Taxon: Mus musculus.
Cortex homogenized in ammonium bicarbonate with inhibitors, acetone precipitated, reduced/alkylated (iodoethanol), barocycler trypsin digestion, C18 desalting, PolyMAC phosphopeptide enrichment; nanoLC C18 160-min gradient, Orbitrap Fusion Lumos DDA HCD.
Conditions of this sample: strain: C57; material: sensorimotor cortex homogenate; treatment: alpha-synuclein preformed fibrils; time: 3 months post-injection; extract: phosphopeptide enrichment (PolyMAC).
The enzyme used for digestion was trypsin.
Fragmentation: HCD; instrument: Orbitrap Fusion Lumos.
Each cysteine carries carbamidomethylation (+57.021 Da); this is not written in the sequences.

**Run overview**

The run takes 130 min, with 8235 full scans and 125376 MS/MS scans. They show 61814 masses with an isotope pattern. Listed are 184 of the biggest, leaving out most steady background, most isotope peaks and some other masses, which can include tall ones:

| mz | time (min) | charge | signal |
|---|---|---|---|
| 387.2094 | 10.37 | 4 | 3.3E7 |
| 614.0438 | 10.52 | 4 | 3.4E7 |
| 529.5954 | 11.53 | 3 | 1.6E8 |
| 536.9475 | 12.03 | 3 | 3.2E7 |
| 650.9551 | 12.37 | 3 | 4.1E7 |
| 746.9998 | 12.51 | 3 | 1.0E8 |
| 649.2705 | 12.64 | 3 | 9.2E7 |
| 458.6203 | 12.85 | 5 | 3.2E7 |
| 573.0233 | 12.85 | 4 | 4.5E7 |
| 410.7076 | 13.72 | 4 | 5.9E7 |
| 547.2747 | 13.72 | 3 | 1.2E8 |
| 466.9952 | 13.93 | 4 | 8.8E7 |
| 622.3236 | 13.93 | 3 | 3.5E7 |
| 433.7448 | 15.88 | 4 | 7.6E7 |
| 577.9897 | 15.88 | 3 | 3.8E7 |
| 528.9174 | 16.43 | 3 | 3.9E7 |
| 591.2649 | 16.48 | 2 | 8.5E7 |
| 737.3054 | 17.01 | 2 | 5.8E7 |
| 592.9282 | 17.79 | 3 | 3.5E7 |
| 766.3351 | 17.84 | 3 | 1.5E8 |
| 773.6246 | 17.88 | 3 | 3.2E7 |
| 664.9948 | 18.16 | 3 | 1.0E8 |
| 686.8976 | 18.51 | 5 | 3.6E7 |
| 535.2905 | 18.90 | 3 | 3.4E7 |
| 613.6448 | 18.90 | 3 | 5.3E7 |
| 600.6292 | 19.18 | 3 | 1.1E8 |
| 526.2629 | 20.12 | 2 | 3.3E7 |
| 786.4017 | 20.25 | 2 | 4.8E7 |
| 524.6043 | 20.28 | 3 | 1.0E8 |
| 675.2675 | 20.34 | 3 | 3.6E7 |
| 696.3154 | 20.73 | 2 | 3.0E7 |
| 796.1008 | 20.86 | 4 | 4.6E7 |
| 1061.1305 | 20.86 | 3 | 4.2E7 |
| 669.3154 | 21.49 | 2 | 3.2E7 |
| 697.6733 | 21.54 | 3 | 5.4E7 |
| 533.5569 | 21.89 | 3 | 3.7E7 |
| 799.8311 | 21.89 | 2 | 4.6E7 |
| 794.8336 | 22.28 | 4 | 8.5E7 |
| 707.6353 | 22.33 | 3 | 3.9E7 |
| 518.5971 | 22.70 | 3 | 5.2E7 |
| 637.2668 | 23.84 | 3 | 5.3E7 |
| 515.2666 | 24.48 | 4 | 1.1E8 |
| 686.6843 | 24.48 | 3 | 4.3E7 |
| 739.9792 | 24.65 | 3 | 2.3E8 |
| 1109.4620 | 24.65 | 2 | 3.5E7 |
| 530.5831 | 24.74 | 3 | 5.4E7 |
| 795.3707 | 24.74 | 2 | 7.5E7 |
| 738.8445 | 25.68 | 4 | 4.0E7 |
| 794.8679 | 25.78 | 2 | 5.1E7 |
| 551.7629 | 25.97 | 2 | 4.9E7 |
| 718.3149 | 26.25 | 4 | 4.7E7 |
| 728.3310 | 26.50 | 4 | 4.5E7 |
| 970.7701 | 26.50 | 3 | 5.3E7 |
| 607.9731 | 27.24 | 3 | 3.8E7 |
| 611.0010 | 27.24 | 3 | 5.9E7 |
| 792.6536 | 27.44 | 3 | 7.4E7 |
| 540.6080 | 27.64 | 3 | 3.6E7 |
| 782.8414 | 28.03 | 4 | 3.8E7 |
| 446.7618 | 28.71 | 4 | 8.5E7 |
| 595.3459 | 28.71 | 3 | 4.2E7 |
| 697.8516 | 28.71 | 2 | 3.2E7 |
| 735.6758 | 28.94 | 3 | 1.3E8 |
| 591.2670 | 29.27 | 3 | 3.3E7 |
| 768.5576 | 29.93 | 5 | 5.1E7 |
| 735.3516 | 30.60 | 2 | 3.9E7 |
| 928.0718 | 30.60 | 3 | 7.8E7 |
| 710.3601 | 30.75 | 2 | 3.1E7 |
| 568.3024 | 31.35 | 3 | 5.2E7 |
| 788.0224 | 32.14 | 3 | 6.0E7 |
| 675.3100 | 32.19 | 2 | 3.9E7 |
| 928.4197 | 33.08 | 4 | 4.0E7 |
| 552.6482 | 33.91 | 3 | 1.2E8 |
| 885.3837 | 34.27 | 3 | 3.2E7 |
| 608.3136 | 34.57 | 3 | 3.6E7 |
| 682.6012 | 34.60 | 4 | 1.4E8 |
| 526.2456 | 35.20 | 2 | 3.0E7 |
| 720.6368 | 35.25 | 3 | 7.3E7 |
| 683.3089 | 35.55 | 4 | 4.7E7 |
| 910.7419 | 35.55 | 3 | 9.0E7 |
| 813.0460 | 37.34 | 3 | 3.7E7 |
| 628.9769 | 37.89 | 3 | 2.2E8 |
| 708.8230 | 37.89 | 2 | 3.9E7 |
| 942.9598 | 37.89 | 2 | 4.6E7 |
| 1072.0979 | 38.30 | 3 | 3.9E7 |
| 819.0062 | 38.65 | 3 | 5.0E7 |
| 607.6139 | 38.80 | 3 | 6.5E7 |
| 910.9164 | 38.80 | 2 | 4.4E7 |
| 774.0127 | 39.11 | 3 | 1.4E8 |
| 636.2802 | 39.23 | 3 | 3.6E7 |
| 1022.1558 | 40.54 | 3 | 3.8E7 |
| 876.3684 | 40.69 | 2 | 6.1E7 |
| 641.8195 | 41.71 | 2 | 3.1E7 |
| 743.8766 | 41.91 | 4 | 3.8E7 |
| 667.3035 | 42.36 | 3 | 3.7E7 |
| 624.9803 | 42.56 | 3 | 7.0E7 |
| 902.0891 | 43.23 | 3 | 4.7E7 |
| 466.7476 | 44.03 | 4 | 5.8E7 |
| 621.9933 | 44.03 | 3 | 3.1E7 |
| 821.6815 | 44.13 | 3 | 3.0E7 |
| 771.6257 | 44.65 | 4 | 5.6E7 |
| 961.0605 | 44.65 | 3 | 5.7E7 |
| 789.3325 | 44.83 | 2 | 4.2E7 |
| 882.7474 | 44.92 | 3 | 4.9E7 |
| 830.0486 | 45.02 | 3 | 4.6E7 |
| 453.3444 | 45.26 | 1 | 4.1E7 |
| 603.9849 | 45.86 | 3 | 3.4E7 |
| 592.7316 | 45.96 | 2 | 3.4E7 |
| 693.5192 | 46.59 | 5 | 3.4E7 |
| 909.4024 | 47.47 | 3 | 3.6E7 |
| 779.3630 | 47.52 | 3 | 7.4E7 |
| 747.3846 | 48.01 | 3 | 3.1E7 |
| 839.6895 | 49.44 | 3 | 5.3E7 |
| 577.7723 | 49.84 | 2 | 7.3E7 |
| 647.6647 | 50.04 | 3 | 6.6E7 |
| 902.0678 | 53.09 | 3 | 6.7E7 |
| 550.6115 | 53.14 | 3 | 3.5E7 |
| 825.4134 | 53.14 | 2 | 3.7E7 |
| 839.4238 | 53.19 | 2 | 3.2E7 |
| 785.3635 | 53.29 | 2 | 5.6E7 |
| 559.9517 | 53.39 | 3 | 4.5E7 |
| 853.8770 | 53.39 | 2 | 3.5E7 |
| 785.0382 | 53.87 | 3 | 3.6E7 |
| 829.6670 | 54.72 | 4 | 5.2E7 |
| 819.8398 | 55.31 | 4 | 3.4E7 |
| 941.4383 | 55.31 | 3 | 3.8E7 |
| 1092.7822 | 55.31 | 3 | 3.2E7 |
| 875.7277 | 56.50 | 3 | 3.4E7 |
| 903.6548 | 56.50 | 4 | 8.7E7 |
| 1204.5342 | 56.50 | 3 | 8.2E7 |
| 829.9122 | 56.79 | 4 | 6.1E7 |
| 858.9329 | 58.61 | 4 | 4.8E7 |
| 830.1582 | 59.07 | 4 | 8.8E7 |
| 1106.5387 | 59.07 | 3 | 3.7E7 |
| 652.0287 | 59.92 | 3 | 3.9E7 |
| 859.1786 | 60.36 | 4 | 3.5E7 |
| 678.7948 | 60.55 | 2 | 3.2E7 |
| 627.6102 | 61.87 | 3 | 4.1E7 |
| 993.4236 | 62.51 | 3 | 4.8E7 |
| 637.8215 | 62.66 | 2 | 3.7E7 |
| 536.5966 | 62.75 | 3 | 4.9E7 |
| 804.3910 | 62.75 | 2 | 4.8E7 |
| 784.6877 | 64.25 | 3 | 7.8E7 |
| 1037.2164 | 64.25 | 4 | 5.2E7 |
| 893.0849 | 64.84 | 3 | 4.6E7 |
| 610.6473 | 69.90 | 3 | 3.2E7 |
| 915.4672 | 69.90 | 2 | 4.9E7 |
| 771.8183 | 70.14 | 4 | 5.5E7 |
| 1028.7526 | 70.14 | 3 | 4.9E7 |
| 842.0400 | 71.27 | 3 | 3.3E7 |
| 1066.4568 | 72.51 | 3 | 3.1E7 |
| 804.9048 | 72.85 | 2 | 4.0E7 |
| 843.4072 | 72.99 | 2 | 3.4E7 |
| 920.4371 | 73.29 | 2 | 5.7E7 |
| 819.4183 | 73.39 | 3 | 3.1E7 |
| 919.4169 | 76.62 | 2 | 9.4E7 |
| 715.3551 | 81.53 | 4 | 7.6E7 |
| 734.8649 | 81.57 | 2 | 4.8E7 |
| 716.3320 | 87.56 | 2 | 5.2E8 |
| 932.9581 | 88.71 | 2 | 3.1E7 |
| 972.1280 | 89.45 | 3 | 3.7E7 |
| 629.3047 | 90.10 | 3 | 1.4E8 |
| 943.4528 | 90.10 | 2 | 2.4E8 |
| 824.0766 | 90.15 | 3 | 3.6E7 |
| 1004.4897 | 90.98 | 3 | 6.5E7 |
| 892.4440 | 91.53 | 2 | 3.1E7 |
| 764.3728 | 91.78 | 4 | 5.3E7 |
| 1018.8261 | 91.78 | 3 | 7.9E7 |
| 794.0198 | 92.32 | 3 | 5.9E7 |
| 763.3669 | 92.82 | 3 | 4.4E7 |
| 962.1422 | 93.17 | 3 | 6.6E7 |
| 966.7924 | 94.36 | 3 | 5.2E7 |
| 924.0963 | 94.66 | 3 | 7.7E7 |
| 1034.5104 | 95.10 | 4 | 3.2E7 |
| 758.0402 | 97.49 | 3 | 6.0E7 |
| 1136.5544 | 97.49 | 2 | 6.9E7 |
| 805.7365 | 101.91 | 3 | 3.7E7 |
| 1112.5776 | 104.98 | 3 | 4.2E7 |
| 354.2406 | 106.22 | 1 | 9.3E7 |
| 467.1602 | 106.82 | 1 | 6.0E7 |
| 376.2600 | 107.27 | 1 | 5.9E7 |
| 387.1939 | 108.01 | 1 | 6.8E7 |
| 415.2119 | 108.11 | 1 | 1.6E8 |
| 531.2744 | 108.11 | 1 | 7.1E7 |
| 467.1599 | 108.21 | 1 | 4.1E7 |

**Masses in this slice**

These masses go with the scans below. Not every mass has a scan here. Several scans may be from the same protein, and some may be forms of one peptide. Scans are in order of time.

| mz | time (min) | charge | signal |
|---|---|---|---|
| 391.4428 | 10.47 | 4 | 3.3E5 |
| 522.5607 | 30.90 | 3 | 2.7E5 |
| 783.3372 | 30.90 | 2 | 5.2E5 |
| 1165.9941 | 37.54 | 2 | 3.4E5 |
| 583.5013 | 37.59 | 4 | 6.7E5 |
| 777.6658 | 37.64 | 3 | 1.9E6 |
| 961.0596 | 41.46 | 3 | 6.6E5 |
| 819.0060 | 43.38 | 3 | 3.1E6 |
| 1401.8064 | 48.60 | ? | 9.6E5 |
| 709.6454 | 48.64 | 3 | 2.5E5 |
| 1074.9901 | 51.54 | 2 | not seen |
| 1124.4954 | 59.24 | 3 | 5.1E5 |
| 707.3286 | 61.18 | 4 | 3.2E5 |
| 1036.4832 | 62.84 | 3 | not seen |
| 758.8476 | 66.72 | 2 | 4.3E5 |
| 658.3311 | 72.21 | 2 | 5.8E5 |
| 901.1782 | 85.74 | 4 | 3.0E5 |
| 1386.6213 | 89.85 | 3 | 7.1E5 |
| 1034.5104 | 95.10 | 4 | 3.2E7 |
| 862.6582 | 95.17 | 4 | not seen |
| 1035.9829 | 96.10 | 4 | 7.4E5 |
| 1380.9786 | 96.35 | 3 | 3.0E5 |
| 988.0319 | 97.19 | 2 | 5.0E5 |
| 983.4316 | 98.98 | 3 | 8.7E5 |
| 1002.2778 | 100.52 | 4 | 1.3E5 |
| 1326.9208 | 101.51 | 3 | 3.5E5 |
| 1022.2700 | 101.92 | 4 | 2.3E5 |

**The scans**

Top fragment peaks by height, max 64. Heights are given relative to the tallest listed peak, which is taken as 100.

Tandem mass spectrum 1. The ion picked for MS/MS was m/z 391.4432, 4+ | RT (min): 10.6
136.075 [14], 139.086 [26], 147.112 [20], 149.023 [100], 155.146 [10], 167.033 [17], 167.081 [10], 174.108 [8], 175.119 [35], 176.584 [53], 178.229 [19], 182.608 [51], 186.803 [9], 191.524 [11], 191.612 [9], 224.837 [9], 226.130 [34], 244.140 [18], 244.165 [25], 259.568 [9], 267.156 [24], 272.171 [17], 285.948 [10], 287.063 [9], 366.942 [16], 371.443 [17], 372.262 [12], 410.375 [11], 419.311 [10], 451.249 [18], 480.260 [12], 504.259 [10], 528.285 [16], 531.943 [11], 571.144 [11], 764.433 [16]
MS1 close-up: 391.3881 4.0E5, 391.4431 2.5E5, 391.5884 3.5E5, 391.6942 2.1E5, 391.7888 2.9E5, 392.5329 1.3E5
Fragment matches: 147.112 y1, 244.165 y2, 372.262 y3, 764.433 y6, 451.249 y7²⁺, 528.285 y9²⁺, 244.140 b2, 226.130 b2-H2O, 366.942 precursor-H3PO4⁴⁺, 136.075 Y immonium
Possible peptides:
1. RSS[Phospho]PPGHYTQKPK: 0.90
2. RS[Phospho]SPPGHYTQKPK: 0.05
The fragments leave the site open.

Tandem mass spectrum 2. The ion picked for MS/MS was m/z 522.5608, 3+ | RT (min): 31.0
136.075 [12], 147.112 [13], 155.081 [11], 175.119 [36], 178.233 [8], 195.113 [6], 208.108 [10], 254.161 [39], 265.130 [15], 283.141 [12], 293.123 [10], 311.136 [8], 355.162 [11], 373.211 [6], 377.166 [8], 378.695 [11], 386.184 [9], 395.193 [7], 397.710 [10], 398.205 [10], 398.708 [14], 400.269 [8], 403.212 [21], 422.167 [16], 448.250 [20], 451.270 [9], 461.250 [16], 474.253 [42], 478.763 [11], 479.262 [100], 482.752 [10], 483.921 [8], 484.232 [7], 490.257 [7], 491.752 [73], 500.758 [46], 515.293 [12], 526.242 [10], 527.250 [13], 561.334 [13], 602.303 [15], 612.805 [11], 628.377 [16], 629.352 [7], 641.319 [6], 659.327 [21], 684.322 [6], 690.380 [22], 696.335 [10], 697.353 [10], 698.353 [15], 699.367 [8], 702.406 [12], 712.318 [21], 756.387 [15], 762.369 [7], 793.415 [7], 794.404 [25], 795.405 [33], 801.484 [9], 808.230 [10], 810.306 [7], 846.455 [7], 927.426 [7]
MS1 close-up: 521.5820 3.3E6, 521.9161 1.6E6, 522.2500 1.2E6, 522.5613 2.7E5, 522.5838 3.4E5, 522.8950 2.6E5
Fragment matches: 175.119 y1, 403.212 y3, 474.253 y4, 602.303 y5, 659.327 y6, 756.387 y7, 378.695 y7²⁺, 810.306 b6, 386.184 y3-NH3, 612.805 y11-H3PO4²⁺, 712.318 b6-H3PO4, 283.141 internal QPG
Possible peptides:
1. GWS[Phospho]RDQPGQAPMR: 0.99

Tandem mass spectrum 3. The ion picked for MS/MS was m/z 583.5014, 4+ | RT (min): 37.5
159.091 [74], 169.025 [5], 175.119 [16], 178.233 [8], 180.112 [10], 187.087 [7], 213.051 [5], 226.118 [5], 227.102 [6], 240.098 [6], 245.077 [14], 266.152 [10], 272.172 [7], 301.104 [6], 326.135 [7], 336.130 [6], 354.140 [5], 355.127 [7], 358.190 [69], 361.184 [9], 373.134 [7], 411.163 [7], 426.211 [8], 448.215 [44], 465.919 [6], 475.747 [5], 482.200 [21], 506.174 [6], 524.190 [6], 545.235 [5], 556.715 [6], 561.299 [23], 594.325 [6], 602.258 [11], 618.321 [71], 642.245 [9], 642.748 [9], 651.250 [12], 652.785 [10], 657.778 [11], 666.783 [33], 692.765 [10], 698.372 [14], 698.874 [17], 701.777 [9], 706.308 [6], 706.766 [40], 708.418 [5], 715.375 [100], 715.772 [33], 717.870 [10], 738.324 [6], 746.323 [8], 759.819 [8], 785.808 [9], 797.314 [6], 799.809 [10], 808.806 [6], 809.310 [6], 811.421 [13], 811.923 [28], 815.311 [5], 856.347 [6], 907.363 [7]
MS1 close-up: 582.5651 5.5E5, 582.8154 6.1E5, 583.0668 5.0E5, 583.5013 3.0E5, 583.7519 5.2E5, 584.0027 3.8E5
Fragment matches: 175.119 y1, 361.184 y3, 448.215 y4, 561.299 y5, 618.321 y6, 715.375 y7, 358.190 y7²⁺, 524.190 b4, 651.250 b13²⁺, 715.772 b14²⁺, 808.806 b15²⁺, 426.211 b4-H3PO4, 506.174 b4-H2O, 797.314 b7-H2O, 556.715 b10-H2O²⁺, 545.235 b11-H3PO4²⁺, 602.258 b13-H3PO4²⁺, 642.245 b13-H2O²⁺, 666.783 b14-H3PO4²⁺, 706.766 b14-H2O²⁺, 759.819 b15-H3PO4²⁺, 799.809 b15-H2O²⁺, 373.134 internal EGEG, 159.091 W immonium, 642.748 b13-H2O²⁺ isotope, 809.310 b15²⁺ isotope
Possible peptides:
1. EARS[Phospho]PGHEGEGGGEWPGISGER: 0.99

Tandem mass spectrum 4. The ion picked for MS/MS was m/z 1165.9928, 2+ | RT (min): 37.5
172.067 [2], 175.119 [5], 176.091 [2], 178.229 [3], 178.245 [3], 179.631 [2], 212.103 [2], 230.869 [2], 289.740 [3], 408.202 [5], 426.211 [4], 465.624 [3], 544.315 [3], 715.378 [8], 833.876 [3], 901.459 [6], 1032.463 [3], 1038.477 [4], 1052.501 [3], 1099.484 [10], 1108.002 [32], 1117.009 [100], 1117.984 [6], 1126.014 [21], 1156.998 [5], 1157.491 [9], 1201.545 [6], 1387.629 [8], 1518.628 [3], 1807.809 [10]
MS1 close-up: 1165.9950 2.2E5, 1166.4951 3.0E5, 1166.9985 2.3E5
Fragment matches: 175.119 y1, 715.378 y7, 901.459 y8, 1387.629 y14, 1807.809 y18, 1052.501 y21-H3PO4²⁺, 426.211 b4-H3PO4, 1032.463 b10-H3PO4, 1518.628 b15-H3PO4, 1117.009 precursor-H3PO4²⁺, 1156.998 precursor-H2O²⁺, 1157.491 precursor-NH3²⁺
Possible peptides:
1. EARS[Phospho]PGHEGEGGGEWPGISGER: 0.90

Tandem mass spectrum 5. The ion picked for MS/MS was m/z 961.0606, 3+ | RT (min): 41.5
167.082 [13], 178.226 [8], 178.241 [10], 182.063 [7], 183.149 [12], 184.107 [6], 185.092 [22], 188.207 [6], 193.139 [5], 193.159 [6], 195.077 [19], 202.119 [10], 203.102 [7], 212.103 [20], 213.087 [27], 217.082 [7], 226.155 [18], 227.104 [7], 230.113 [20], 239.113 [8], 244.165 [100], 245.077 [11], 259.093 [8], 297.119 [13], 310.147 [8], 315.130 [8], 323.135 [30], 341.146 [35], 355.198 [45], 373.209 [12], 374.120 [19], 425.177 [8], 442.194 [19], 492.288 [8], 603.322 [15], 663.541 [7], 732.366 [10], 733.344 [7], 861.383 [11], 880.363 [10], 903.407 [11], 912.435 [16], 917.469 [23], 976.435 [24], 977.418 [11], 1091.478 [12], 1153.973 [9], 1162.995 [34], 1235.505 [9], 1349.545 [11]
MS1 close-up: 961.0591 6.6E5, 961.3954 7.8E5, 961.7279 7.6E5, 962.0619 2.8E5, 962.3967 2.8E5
Fragment matches: 244.165 y2, 373.209 y3, 603.322 y5, 732.366 y6, 976.435 y8, 1349.545 y11, 226.155 y2-H2O, 355.198 y3-H2O, 1162.995 y20-NH3²⁺, 213.087 b2-H2O, 341.146 b3-H2O, 442.194 b4-H3PO4, 203.102 a2, 202.119 internal TQ-CO, 212.103 internal TQ-H2O, 217.082 internal SE, 227.104 internal EP, 230.113 internal TQ, 239.113 internal TH, 245.077 internal ED, 259.093 internal EE, 374.120 internal EED
Possible peptides:
1. ETQT[Phospho]PLATHQSEEDEEDEEMVEPK: 0.40
2. ETQTPLATHQS[Phospho]EEDEEDEEMVEPK: 0.25
3. ET[Phospho]QTPLATHQSEEDEEDEEMVEPK: 0.15
4. ETQTPLAT[Phospho]HQSEEDEEDEEMVEPK: 0.10
The fragments leave the site open.

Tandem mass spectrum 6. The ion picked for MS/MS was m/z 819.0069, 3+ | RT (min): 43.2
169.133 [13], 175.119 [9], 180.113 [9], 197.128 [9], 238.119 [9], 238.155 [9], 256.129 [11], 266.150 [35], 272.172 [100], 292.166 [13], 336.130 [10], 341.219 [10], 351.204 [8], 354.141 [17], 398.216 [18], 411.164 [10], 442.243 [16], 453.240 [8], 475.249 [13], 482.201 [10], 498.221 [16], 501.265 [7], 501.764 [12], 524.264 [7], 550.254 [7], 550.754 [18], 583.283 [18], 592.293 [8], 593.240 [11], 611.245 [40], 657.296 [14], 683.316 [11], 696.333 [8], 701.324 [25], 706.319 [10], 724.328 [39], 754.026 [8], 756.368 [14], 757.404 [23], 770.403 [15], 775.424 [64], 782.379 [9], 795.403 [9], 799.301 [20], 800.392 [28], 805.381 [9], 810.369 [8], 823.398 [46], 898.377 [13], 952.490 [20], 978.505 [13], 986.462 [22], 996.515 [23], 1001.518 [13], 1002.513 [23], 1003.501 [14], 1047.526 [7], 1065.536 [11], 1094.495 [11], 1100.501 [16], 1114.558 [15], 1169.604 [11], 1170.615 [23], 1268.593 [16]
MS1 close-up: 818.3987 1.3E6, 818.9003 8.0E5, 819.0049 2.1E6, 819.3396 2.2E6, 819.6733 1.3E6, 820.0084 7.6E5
Fragment matches: no assignments
Possible peptides: unassigned

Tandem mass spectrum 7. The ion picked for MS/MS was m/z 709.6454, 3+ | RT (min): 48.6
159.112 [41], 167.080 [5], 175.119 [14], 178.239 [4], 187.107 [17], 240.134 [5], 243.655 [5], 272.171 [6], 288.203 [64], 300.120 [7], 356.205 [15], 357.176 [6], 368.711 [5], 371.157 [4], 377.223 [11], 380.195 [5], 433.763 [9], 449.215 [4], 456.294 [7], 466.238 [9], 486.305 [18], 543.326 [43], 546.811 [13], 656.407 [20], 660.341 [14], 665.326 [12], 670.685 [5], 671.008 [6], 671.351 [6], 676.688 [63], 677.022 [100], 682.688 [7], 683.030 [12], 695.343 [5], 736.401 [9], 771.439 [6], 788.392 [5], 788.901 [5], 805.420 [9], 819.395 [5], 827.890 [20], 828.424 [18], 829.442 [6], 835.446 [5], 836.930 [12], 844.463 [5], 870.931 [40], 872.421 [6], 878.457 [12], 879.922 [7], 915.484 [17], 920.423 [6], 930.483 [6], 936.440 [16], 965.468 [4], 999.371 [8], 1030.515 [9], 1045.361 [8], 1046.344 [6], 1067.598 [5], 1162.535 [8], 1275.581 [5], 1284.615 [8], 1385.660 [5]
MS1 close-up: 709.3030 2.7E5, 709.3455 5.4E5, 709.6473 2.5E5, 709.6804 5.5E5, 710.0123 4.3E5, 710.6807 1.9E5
Fragment matches: 175.119 y1, 486.305 y4, 243.655 y4²⁺, 543.326 y5, 272.171 y5²⁺, 656.407 y6, 771.439 y7, 915.484 y9, 1030.515 y10, 187.107 b2, 377.223 y7-H2O²⁺, 1284.615 y13-H3PO4, 827.890 y17-H3PO4²⁺, 357.176 b4-H2O, 159.112 a2, 300.120 internal PSD, 371.157 internal PSDA
Possible peptides:
1. SVSTPSDAGS[Phospho]QDSGDLGPLTR: 0.65
2. SVSTPS[Phospho]DAGSQDSGDLGPLTR: 0.15
3. SVST[Phospho]PSDAGSQDSGDLGPLTR: 0.10
4. SVS[Phospho]TPSDAGSQDSGDLGPLTR: 0.05
The fragments leave the site open.

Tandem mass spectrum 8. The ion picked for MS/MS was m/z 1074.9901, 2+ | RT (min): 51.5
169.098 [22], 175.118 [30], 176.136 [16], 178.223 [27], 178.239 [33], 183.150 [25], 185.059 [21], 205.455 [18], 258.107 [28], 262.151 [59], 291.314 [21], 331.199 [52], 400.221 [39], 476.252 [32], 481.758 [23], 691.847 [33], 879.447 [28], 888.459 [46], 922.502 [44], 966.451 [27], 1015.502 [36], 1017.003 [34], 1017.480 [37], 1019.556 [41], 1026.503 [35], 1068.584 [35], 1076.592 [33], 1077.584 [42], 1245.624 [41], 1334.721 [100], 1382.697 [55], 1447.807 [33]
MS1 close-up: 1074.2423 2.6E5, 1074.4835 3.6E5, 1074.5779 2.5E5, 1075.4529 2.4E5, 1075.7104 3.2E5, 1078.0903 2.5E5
Fragment matches: 175.118 y1, 262.151 y2, 476.252 y4, 1015.502 y9, 1245.624 y11, 1382.697 y12, 691.847 y12²⁺, 888.459 y16-H2O²⁺, 258.107 b3-H3PO4
Possible peptides:
1. S[Phospho]TSTPNVHMVSTTLHVDSR: 0.40
2. STS[Phospho]TPNVHMVSTTLHVDSR: 0.25
3. STST[Phospho]PNVHMVSTTLHVDSR: 0.20
4. ST[Phospho]STPNVHMVSTTLHVDSR: 0.05
The fragments leave the site open.

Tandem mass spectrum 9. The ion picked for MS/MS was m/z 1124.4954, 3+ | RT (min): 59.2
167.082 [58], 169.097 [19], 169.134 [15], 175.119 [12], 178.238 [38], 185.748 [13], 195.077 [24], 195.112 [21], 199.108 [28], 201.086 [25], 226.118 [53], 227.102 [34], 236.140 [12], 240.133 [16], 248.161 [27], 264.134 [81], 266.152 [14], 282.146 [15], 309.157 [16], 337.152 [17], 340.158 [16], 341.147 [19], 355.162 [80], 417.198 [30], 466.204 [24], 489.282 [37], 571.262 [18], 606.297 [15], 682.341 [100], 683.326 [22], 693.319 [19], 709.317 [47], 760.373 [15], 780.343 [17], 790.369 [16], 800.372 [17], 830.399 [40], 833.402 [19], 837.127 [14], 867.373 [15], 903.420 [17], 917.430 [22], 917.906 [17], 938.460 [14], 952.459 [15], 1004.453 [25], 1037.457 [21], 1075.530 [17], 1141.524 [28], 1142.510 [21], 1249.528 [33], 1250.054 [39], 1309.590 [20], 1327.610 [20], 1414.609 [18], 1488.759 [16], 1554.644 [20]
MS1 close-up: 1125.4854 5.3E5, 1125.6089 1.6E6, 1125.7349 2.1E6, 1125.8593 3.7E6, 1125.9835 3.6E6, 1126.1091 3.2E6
Fragment matches: 175.119 y1, 489.282 y5, 830.399 y8, 917.430 y9, 1004.453 y10, 1141.524 y11, 571.262 y11²⁺, 1327.610 y13, 236.140 y5-H2O²⁺, 1309.590 y13-H2O, 1249.528 y27-NH3²⁺, 340.158 b4-H2O, 341.147 b4-NH3, 1554.644 b33-NH3²⁺
Possible peptides:
1. AAQSAFS[Phospho]IPSAGGGGGPYGSQDSVHSSPEDSVGAR at M+1: 0.25
2. AAQSAFSIPSAGGGGGPYGS[Phospho]QDSVHSSPEDSVGAR at M+1: 0.10
3. AAQSAFSIPS[Phospho]AGGGGGPYGSQDSVHSSPEDSVGAR at M+1: 0.10
4. AAQS[Phospho]AFSIPSAGGGGGPYGSQDSVHSSPEDSVGAR at M+1: 0.05
The fragments leave the site open.

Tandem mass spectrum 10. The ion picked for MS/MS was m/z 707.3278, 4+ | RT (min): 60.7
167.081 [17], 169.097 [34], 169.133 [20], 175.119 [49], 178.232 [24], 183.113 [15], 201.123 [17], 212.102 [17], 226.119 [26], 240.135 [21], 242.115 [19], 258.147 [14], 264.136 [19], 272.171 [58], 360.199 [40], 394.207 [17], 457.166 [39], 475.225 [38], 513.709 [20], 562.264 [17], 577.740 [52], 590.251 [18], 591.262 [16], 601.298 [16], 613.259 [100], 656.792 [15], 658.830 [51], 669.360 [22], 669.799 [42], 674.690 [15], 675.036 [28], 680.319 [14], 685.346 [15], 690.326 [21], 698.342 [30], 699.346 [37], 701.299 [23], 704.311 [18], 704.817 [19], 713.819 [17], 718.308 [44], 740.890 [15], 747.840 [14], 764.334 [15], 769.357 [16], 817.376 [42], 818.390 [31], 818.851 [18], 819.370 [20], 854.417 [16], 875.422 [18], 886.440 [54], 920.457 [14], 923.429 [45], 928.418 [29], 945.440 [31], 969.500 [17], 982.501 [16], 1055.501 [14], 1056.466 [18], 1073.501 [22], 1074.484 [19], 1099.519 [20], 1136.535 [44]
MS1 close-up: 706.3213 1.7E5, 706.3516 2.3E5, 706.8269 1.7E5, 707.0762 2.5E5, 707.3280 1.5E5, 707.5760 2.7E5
Fragment matches: 175.119 y1, 360.199 y3, 475.225 y4, 590.251 y5, 718.308 y6, 817.376 y7, 945.440 y8, 1073.501 y9, 457.166 b7²⁺, 513.709 b8²⁺, 577.740 b9²⁺, 613.259 b10²⁺, 669.799 b11²⁺, 928.418 y8-NH3, 1056.466 y9-NH3, 704.311 b12-H2O²⁺, 818.851 b14-H2O²⁺, 704.817 b12-H2O²⁺ isotope
Possible peptides:
1. HCAYEHDIQALSTQVQQVQDDGQR: 0.99

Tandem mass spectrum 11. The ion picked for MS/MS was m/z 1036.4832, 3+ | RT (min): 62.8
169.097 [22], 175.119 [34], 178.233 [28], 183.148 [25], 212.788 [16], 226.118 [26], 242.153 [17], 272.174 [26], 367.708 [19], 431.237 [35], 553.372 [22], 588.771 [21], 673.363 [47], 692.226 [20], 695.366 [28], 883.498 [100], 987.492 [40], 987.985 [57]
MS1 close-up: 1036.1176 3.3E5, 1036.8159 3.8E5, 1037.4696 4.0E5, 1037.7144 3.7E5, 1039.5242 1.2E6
Fragment matches: 175.119 y1, 431.237 y3, 673.363 y5, 883.498 y7, 695.366 b7, 183.148 a2, 169.097 internal AP, 226.118 internal QP
Possible peptides:
1. LPPSTQAPSVNGVCTDTDS[Phospho]SQPLLEQQR at M+2: 0.20
2. LPPSTQAPSVNGVCTDTDSS[Phospho]QPLLEQQR at M+2: 0.15
3. LPPSTQAPSVNGVCTDT[Phospho]DSSQPLLEQQR at M+2: 0.10
4. LPPSTQAPS[Phospho]VNGVCTDTDSSQPLLEQQR at M+2: 0.05
The fragments leave the site open.

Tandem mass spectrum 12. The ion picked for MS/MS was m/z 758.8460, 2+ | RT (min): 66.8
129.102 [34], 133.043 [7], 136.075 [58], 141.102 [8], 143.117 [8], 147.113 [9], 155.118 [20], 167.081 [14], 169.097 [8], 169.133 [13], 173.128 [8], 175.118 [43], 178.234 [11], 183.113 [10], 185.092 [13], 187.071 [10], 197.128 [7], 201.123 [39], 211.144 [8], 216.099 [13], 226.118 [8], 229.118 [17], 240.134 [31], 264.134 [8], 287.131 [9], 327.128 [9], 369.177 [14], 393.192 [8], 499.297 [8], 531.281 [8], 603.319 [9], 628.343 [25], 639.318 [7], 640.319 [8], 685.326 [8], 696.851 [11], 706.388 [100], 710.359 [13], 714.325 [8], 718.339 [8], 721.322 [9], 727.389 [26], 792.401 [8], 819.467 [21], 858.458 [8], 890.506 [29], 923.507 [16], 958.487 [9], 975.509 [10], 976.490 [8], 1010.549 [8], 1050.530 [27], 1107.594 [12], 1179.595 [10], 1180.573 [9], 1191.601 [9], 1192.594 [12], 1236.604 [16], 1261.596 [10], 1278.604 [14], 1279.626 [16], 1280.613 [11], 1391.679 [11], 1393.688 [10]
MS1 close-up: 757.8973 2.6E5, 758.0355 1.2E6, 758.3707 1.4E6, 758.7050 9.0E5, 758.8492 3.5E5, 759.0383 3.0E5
Fragment matches: 175.118 y1, 706.388 y6, 819.467 y7, 890.506 y8, 1050.530 y9, 1179.595 y10, 1236.604 y11, 183.113 b2-H3PO4, 240.134 b3-H3PO4, 369.177 b4-H3PO4, 133.043 C(cam) immonium, 136.075 Y immonium
Possible peptides:
1. S[Phospho]IGECALPSAYIR: 0.99

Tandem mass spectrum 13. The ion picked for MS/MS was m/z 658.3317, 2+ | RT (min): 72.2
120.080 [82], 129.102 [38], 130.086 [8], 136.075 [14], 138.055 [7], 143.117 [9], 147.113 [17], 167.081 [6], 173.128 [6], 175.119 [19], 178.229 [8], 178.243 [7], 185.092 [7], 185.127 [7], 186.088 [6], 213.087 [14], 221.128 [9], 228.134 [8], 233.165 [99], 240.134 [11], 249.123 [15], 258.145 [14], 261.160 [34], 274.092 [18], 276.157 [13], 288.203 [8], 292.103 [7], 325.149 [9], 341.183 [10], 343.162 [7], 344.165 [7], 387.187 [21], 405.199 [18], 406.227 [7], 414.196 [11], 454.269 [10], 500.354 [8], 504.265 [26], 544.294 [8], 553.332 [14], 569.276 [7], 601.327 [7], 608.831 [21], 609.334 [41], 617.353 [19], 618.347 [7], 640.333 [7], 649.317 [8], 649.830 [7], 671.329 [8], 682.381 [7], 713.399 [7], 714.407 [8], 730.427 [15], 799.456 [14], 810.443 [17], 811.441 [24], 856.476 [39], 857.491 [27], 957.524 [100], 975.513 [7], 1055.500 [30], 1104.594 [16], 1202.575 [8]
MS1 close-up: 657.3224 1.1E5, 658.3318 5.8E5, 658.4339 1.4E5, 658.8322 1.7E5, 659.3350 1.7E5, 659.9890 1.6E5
Fragment matches: 147.113 y1, 276.157 y2, 405.199 y3, 504.265 y4, 617.353 y5, 730.427 y6, 1055.500 y9, 1202.575 y10, 261.160 b2, 129.102 y1-H2O, 130.086 y1-NH3, 258.145 y2-H2O, 387.187 y3-H2O, 713.399 y6-NH3, 799.456 y7-H3PO4, 856.476 y8-H3PO4, 957.524 y9-H3PO4, 1104.594 y10-H3PO4, 601.327 b6-H3PO4, 714.407 b7-H3PO4, 233.165 a2, 609.334 precursor-H3PO4²⁺, 649.317 precursor-H2O²⁺, 649.830 precursor-NH3²⁺, 221.128 internal FT-CO, 249.123 internal FT, 120.080 F immonium
Possible peptides:
1. IFTGS[Phospho]LLVEEK: 0.99

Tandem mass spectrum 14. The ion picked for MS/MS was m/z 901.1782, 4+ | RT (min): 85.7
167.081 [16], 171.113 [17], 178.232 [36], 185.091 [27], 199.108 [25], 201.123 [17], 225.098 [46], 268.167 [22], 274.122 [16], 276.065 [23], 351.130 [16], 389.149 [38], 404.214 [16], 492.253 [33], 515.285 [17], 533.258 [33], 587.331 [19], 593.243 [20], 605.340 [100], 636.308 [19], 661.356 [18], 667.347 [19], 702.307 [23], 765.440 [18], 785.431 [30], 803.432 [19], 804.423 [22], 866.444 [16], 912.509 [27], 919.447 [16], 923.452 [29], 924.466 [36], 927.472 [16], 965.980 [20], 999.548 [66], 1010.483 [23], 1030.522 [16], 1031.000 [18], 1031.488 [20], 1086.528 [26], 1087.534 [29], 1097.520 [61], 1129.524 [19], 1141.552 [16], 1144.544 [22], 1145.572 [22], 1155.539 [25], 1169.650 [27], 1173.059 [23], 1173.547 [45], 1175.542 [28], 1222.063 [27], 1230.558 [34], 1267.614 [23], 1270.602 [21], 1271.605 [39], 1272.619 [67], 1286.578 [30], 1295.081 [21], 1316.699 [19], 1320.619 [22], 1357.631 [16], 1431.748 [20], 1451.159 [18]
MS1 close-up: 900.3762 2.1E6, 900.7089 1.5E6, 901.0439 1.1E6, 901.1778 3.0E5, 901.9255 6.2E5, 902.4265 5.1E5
Fragment matches: no assignments
Possible peptides: none found

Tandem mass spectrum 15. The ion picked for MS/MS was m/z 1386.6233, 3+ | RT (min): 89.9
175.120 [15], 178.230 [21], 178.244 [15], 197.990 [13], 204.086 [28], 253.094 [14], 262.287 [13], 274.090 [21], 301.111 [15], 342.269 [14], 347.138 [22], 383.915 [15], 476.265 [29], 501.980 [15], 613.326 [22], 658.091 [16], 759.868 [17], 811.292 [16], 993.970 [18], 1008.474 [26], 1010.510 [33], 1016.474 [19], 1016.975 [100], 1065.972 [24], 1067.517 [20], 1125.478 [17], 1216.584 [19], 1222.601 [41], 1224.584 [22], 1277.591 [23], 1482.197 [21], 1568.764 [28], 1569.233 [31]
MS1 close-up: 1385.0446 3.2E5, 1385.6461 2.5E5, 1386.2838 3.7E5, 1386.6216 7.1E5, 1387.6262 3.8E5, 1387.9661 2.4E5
Fragment matches: 175.120 y1, 476.265 y4, 613.326 y5, 1010.510 y9, 1222.601 y11, 347.138 b3, 811.292 b7, 1016.474 y19-H3PO4²⁺, 1016.975 y19-H3PO4²⁺ isotope
Possible peptides:
1. SMQFDDSIGVLQANSQGFTPPGMDRSS[Phospho]PDNSPVHGMLR at M+2: 0.55

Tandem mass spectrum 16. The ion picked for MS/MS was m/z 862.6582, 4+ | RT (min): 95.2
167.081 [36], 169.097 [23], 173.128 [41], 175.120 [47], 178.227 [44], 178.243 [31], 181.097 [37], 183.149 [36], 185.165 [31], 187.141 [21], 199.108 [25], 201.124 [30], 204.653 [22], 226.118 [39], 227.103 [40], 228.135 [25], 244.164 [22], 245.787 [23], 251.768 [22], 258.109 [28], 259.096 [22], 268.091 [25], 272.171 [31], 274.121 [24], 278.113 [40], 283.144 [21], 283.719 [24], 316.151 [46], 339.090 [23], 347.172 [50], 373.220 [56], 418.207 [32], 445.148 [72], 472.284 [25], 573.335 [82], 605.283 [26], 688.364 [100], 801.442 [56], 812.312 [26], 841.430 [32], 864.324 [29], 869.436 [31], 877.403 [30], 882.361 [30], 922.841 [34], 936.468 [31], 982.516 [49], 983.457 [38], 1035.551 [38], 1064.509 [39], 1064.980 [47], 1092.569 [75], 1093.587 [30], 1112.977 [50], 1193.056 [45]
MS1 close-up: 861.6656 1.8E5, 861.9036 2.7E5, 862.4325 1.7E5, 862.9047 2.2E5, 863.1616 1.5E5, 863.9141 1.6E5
Fragment matches: 175.120 y1, 272.171 y2, 373.220 y3, 472.284 y4, 573.335 y5, 688.364 y6, 801.442 y7, 1035.551 y9, 1092.569 y10, 882.361 b7, 228.135 y4-NH3²⁺, 1112.977 b20-H2O²⁺, 316.151 internal LDS
Possible peptides:
1. RGSWDS[Phospho]LPDTSSTDRLDSVSIGSFLDTVTPR: 0.55
2. RGS[Phospho]WDSLPDTSSTDRLDSVSIGSFLDTVTPR: 0.30
The fragments leave the site open.

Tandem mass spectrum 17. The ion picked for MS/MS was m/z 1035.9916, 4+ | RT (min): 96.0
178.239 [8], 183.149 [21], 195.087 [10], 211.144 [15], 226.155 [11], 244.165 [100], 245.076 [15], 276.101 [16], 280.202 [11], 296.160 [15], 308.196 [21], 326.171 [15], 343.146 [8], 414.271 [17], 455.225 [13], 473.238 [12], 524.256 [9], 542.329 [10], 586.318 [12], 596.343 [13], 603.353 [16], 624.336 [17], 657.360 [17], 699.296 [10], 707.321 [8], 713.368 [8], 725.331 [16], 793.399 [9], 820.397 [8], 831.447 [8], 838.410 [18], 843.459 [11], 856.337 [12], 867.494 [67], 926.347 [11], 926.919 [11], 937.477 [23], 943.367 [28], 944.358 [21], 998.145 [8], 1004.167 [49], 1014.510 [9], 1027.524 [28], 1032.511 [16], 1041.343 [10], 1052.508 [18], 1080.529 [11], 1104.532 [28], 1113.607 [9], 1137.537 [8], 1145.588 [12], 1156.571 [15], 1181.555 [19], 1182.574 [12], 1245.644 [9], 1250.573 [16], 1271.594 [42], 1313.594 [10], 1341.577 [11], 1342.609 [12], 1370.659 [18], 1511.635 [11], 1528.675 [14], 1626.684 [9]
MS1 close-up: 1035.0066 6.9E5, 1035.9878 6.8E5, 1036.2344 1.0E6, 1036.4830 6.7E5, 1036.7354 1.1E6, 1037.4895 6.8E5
Fragment matches: 244.165 y2, 414.271 y4, 542.329 y5, 657.360 y6, 867.494 y8, 1027.524 y9, 1156.571 y10, 1271.594 y11, 1370.659 y12, 1104.532 y20²⁺, 473.238 b5, 586.318 b6, 843.459 b9, 1511.635 b14, 226.155 y2-H2O, 455.225 b5-H2O, 1528.675 b15-H3PO4, 296.160 internal PPT, 308.196 internal PPL, 326.171 internal PLD, 343.146 internal PMN, 524.256 internal PPTPM, 603.353 internal PPLPPT, 624.336 internal PLDQGL
Possible peptides:
1. ASNSLISGLS[Phospho]QDEEDPPLPPTPMNSLVDECPLDQGLPK: 0.85

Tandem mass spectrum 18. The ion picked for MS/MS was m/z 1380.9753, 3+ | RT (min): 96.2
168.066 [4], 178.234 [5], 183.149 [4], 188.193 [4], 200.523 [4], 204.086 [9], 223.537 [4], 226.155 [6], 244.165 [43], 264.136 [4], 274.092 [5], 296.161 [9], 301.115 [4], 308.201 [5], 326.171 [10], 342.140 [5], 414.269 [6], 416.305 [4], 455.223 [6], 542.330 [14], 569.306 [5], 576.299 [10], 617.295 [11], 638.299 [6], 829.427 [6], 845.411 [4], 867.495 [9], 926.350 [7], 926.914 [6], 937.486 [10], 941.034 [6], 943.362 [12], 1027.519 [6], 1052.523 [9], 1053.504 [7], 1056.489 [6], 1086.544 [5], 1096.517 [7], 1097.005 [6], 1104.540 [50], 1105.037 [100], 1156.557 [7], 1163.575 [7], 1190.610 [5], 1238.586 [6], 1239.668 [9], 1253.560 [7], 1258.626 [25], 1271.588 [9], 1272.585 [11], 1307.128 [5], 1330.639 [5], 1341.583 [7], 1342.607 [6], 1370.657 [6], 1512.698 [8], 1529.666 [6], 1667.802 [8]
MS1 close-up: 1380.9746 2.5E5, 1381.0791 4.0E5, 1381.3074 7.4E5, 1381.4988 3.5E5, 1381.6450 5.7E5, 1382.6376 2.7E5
Fragment matches: 244.165 y2, 414.269 y4, 542.330 y5, 867.495 y8, 1027.519 y9, 1156.557 y10, 1271.588 y11, 1370.657 y12, 1104.540 y20²⁺, 1253.560 b12, 226.155 y2-H2O, 1667.802 y15-NH3, 1307.128 y24-NH3²⁺, 342.140 b4-H3PO4, 455.223 b5-H3PO4, 296.161 internal PPT, 301.115 internal DQG, 326.171 internal PLD, 638.299 internal PPTPMN, 1105.037 y20²⁺ isotope, 1272.585 y11 isotope
Possible peptides:
1. ASNS[Phospho]LISGLSQDEEDPPLPPTPMNSLVDECPLDQGLPK: 0.35
2. ASNSLIS[Phospho]GLSQDEEDPPLPPTPMNSLVDECPLDQGLPK: 0.25
3. ASNSLISGLS[Phospho]QDEEDPPLPPTPMNSLVDECPLDQGLPK: 0.15
4. AS[Phospho]NSLISGLSQDEEDPPLPPTPMNSLVDECPLDQGLPK: 0.10
The fragments leave the site open.

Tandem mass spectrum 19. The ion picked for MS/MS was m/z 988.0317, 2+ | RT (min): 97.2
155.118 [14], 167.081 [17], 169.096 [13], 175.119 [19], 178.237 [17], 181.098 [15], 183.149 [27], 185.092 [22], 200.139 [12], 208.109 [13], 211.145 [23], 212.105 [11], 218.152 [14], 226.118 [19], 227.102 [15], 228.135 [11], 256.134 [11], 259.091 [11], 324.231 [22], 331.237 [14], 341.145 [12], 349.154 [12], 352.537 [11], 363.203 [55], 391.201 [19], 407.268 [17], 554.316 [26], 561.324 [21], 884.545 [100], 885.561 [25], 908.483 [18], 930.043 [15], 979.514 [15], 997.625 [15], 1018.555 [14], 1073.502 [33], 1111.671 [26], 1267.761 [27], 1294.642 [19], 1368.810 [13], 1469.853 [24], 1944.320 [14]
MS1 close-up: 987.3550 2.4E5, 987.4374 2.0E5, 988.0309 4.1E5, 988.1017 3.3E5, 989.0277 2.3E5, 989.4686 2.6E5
Fragment matches: 218.152 y2, 331.237 y3, 561.324 y5, 884.545 y8, 997.625 y9, 1111.671 y10, 1267.761 y12, 1368.810 y13, 1469.853 y14, 226.118 b2, 200.139 y2-H2O, 208.109 b2-H2O, 1073.502 b10-H2O, 979.514 precursor-NH3²⁺, 324.231 internal IPI, 554.316 internal PIITE
Possible peptides:
1. QPS[Phospho]ITTGVNIPIITELAK: 0.95

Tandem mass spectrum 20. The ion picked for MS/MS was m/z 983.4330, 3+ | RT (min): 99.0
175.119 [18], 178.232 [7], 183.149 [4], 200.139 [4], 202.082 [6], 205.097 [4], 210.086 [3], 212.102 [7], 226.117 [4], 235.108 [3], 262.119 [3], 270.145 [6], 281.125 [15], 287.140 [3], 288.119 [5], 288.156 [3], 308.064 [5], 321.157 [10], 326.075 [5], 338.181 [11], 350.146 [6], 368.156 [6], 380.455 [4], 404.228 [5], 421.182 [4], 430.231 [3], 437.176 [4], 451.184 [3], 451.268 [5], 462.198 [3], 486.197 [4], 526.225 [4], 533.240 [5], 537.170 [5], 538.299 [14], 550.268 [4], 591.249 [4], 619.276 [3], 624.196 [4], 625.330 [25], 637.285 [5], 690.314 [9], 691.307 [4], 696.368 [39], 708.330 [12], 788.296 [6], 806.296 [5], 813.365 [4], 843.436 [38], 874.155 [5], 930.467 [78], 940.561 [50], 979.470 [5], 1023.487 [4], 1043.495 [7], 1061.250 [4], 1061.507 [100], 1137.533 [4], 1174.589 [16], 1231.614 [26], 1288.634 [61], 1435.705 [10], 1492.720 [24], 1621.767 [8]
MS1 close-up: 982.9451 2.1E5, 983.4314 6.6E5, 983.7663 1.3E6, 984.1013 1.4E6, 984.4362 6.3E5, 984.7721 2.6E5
Fragment matches: 175.119 y1, 338.181 y2, 451.268 y3, 538.299 y4, 625.330 y5, 696.368 y6, 843.436 y7, 930.467 y8, 1061.507 y9, 1174.589 y10, 1231.614 y11, 1288.634 y12, 1435.705 y13, 1492.720 y14, 1621.767 y15, 326.075 b3, 537.170 b5, 624.196 b6, 321.157 y2-NH3, 1043.495 y9-H2O, 308.064 b3-H2O, 526.225 b6-H3PO4, 813.365 b9-H3PO4, 202.082 internal NS, 205.097 internal GF, 212.102 internal PN, 235.108 internal SF, 262.119 internal GFG, 270.145 internal STV-H2O, 288.119 internal TEG, 288.156 internal STV
Possible peptides:
1. ASS[Phospho]PNSTVSNNSTEGFGGIMSFASSLYR: 0.80
2. AS[Phospho]SPNSTVSNNSTEGFGGIMSFASSLYR: 0.15
The fragments leave the site open.

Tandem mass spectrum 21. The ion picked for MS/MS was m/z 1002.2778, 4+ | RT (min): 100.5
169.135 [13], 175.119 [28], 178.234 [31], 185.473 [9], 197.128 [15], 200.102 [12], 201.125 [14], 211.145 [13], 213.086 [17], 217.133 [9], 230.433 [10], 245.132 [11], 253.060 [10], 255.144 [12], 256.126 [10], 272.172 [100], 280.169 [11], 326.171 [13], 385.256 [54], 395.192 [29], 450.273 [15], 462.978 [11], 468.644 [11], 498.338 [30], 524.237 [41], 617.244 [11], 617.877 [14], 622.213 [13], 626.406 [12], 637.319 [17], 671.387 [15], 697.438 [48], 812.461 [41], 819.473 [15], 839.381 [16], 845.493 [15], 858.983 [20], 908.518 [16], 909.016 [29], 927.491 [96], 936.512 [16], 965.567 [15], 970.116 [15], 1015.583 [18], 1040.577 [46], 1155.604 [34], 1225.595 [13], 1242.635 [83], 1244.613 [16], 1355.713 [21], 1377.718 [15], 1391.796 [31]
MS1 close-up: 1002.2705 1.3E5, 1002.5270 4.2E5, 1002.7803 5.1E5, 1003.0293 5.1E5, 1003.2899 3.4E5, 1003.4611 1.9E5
Fragment matches: 175.119 y1, 272.172 y2, 385.256 y3, 498.338 y4, 626.406 y5, 697.438 y6, 812.461 y7, 927.491 y8, 1040.577 y9, 1155.604 y10, 1242.635 y11, 1355.713 y12, 256.126 b3, 819.473 b8, 1391.796 b13, 858.983 b16²⁺, 908.518 b17²⁺, 1015.583 b19²⁺, 255.144 y2-NH3, 1225.595 y11-NH3, 450.273 b5-H2O, 169.135 internal PV-CO, 197.128 internal PV, 200.102 internal AQ, 201.125 internal LS, 211.145 internal LP, 213.086 internal PD, 326.171 internal LPD, 622.213 internal PLS[Phospho]DE, 909.016 b17²⁺ isotope
Possible peptides:
1. SAPVLIHTSKPFLPDIVLTPLS[Phospho]DELSDIDDAQILPR: 0.65
2. SAPVLIHTSKPFLPDIVLT[Phospho]PLSDELSDIDDAQILPR: 0.35
The fragments leave the site open.

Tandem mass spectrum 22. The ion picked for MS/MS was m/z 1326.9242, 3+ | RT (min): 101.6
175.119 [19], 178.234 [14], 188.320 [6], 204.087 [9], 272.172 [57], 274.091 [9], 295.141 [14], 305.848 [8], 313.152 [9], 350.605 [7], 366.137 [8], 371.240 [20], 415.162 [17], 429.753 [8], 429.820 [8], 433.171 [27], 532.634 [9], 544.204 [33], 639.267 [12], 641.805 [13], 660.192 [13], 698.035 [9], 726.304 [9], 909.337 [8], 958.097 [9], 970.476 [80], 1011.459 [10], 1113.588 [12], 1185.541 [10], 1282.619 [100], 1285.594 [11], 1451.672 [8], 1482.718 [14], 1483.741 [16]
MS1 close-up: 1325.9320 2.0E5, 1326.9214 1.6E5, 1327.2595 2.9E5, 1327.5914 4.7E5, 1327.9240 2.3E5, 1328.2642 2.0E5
Fragment matches: 175.119 y1, 272.172 y2, 371.240 y3, 970.476 y8, 1282.619 y11, 660.192 b5, 433.171 b4-H3PO4, 295.141 internal PSQ-H2O, 313.152 internal PSQ
Possible peptides:
1. [Acetyl]-SSS[Phospho]FELSVQDLNDLLSDGSGCYSLPSQPCNEVVPR: 0.25
2. [Acetyl]-SS[Phospho]SFELSVQDLNDLLSDGSGCYSLPSQPCNEVVPR: 0.20
3. [Acetyl]-S[Phospho]SSFELSVQDLNDLLSDGSGCYSLPSQPCNEVVPR: 0.15
The fragments leave the site open.

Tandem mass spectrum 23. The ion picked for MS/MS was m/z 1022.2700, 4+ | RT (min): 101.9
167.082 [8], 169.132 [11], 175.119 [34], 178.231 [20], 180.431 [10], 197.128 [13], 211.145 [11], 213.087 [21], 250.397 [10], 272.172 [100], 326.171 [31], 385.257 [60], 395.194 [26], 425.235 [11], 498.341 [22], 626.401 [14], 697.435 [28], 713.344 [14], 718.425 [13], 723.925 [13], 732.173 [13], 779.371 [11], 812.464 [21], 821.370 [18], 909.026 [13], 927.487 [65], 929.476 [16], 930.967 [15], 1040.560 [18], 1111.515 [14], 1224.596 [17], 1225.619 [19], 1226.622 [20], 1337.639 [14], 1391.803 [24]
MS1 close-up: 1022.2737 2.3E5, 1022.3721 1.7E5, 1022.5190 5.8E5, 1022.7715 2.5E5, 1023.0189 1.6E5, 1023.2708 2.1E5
Fragment matches: 175.119 y1, 272.172 y2, 385.257 y3, 498.341 y4, 626.401 y5, 697.435 y6, 812.464 y7, 927.487 y8, 1040.560 y9, 718.425 b7, 1391.803 b13, 169.132 internal PV-CO, 197.128 internal PV, 211.145 internal LP, 213.087 internal PD, 326.171 internal LPD
Possible peptides:
1. SAPVLIHTSKPFLPDIVLT[Phospho]PLSDELS[Phospho]DIDDAQILPR: 0.45
2. SAPVLIHTSKPFLPDIVLT[Phospho]PLS[Phospho]DELSDIDDAQILPR: 0.25
3. SAPVLIHTSKPFLPDIVLTPLS[Phospho]DELS[Phospho]DIDDAQILPR: 0.10
The fragments leave the site open.

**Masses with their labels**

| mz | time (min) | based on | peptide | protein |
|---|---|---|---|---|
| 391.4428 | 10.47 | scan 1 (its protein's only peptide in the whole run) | RSS[Phospho]PPGHYTQKPK (site uncertain) | Ociad1 (rests on one peptide) |
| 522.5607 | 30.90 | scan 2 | GWS[Phospho]RDQPGQAPMR | Ralgapa1 |
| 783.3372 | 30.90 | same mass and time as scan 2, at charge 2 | GWS[Phospho]RDQPGQAPMR | Ralgapa1 |
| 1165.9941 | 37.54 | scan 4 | EARS[Phospho]PGHEGEGGGEWPGISGER | Lmtk3 |
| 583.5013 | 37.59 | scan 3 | EARS[Phospho]PGHEGEGGGEWPGISGER | Lmtk3 |
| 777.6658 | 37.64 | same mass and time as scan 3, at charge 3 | EARS[Phospho]PGHEGEGGGEWPGISGER | Lmtk3 |
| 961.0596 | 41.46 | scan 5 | ETQT[Phospho]PLATHQSEEDEEDEEMVEPK (site uncertain) | Dync1i1 |
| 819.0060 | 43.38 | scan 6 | no label | - |
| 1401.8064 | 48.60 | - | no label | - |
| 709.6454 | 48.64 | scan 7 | SVSTPSDAGS[Phospho]QDSGDLGPLTR (site uncertain) | Dync1i1 |
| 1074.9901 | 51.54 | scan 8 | S[Phospho]TSTPNVHMVSTTLHVDSR (site uncertain) | Raf1 |
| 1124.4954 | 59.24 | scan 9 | AAQSAFS[Phospho]IPSAGGGGGPYGSQDSVHSSPEDSVGAR at M+1 (only a guess) | Znrf2, if the peptide is right |
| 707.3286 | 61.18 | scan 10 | HCAYEHDIQALSTQVQQVQDDGQR | Sptbn2 |
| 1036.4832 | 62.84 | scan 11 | LPPSTQAPSVNGVCTDTDS[Phospho]SQPLLEQQR at M+2 (only a guess) | Sptbn2, if the peptide is right |
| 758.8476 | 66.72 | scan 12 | S[Phospho]IGECALPSAYIR | Ralgapa1 |
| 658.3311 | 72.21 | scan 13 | IFTGS[Phospho]LLVEEK | Madd |
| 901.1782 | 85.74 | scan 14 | no label | - |
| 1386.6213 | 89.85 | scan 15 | SMQFDDSIGVLQANSQGFTPPGMDRSS[Phospho]PDNSPVHGMLR at M+2 (uncertain) | Kcnma1, if the peptide is right |
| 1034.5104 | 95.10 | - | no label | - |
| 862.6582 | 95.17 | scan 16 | RGSWDS[Phospho]LPDTSSTDRLDSVSIGSFLDTVTPR (site uncertain) | Lurap1 |
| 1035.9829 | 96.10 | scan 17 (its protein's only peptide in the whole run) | ASNSLISGLS[Phospho]QDEEDPPLPPTPMNSLVDECPLDQGLPK | Prune1 (rests on one peptide) |
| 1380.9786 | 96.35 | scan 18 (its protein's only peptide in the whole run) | ASNS[Phospho]LISGLSQDEEDPPLPPTPMNSLVDECPLDQGLPK (site uncertain) | Prune1 (rests on one peptide) |
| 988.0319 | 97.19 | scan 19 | QPS[Phospho]ITTGVNIPIITELAK | Kcnma1 |
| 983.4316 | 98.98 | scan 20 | ASS[Phospho]PNSTVSNNSTEGFGGIMSFASSLYR (site uncertain) | Madd |
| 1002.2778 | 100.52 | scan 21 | SAPVLIHTSKPFLPDIVLTPLS[Phospho]DELSDIDDAQILPR (site uncertain) | Ralgapa1 |
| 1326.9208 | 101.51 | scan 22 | [Acetyl]-SSS[Phospho]FELSVQDLNDLLSDGSGCYSLPSQPCNEVVPR (only a guess) | Dusp3, if the peptide is right |
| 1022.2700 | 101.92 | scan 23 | SAPVLIHTSKPFLPDIVLT[Phospho]PLSDELS[Phospho]DIDDAQILPR (site uncertain) | Ralgapa1 |

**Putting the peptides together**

- Scans 2, 12, 21 and 23: 3 peptides of Garnl1 protein (Ralgapa1, B7ZNA3). These scans cover residues 718-730, 760-772 and 776-811 of its 2082 residues.
- Scans 5 and 7: 2 peptides of Cytoplasmic dynein 1 intermediate chain 1 (Dync1i1, O88485). These scans cover residues 85-105 and 152-175 of its 628 residues.
- Scans 13 and 20: 2 peptides of MAP kinase-activating death domain protein (Madd, Q80U28). These scans cover residues 225-235 and 827-854 of its 1577 residues.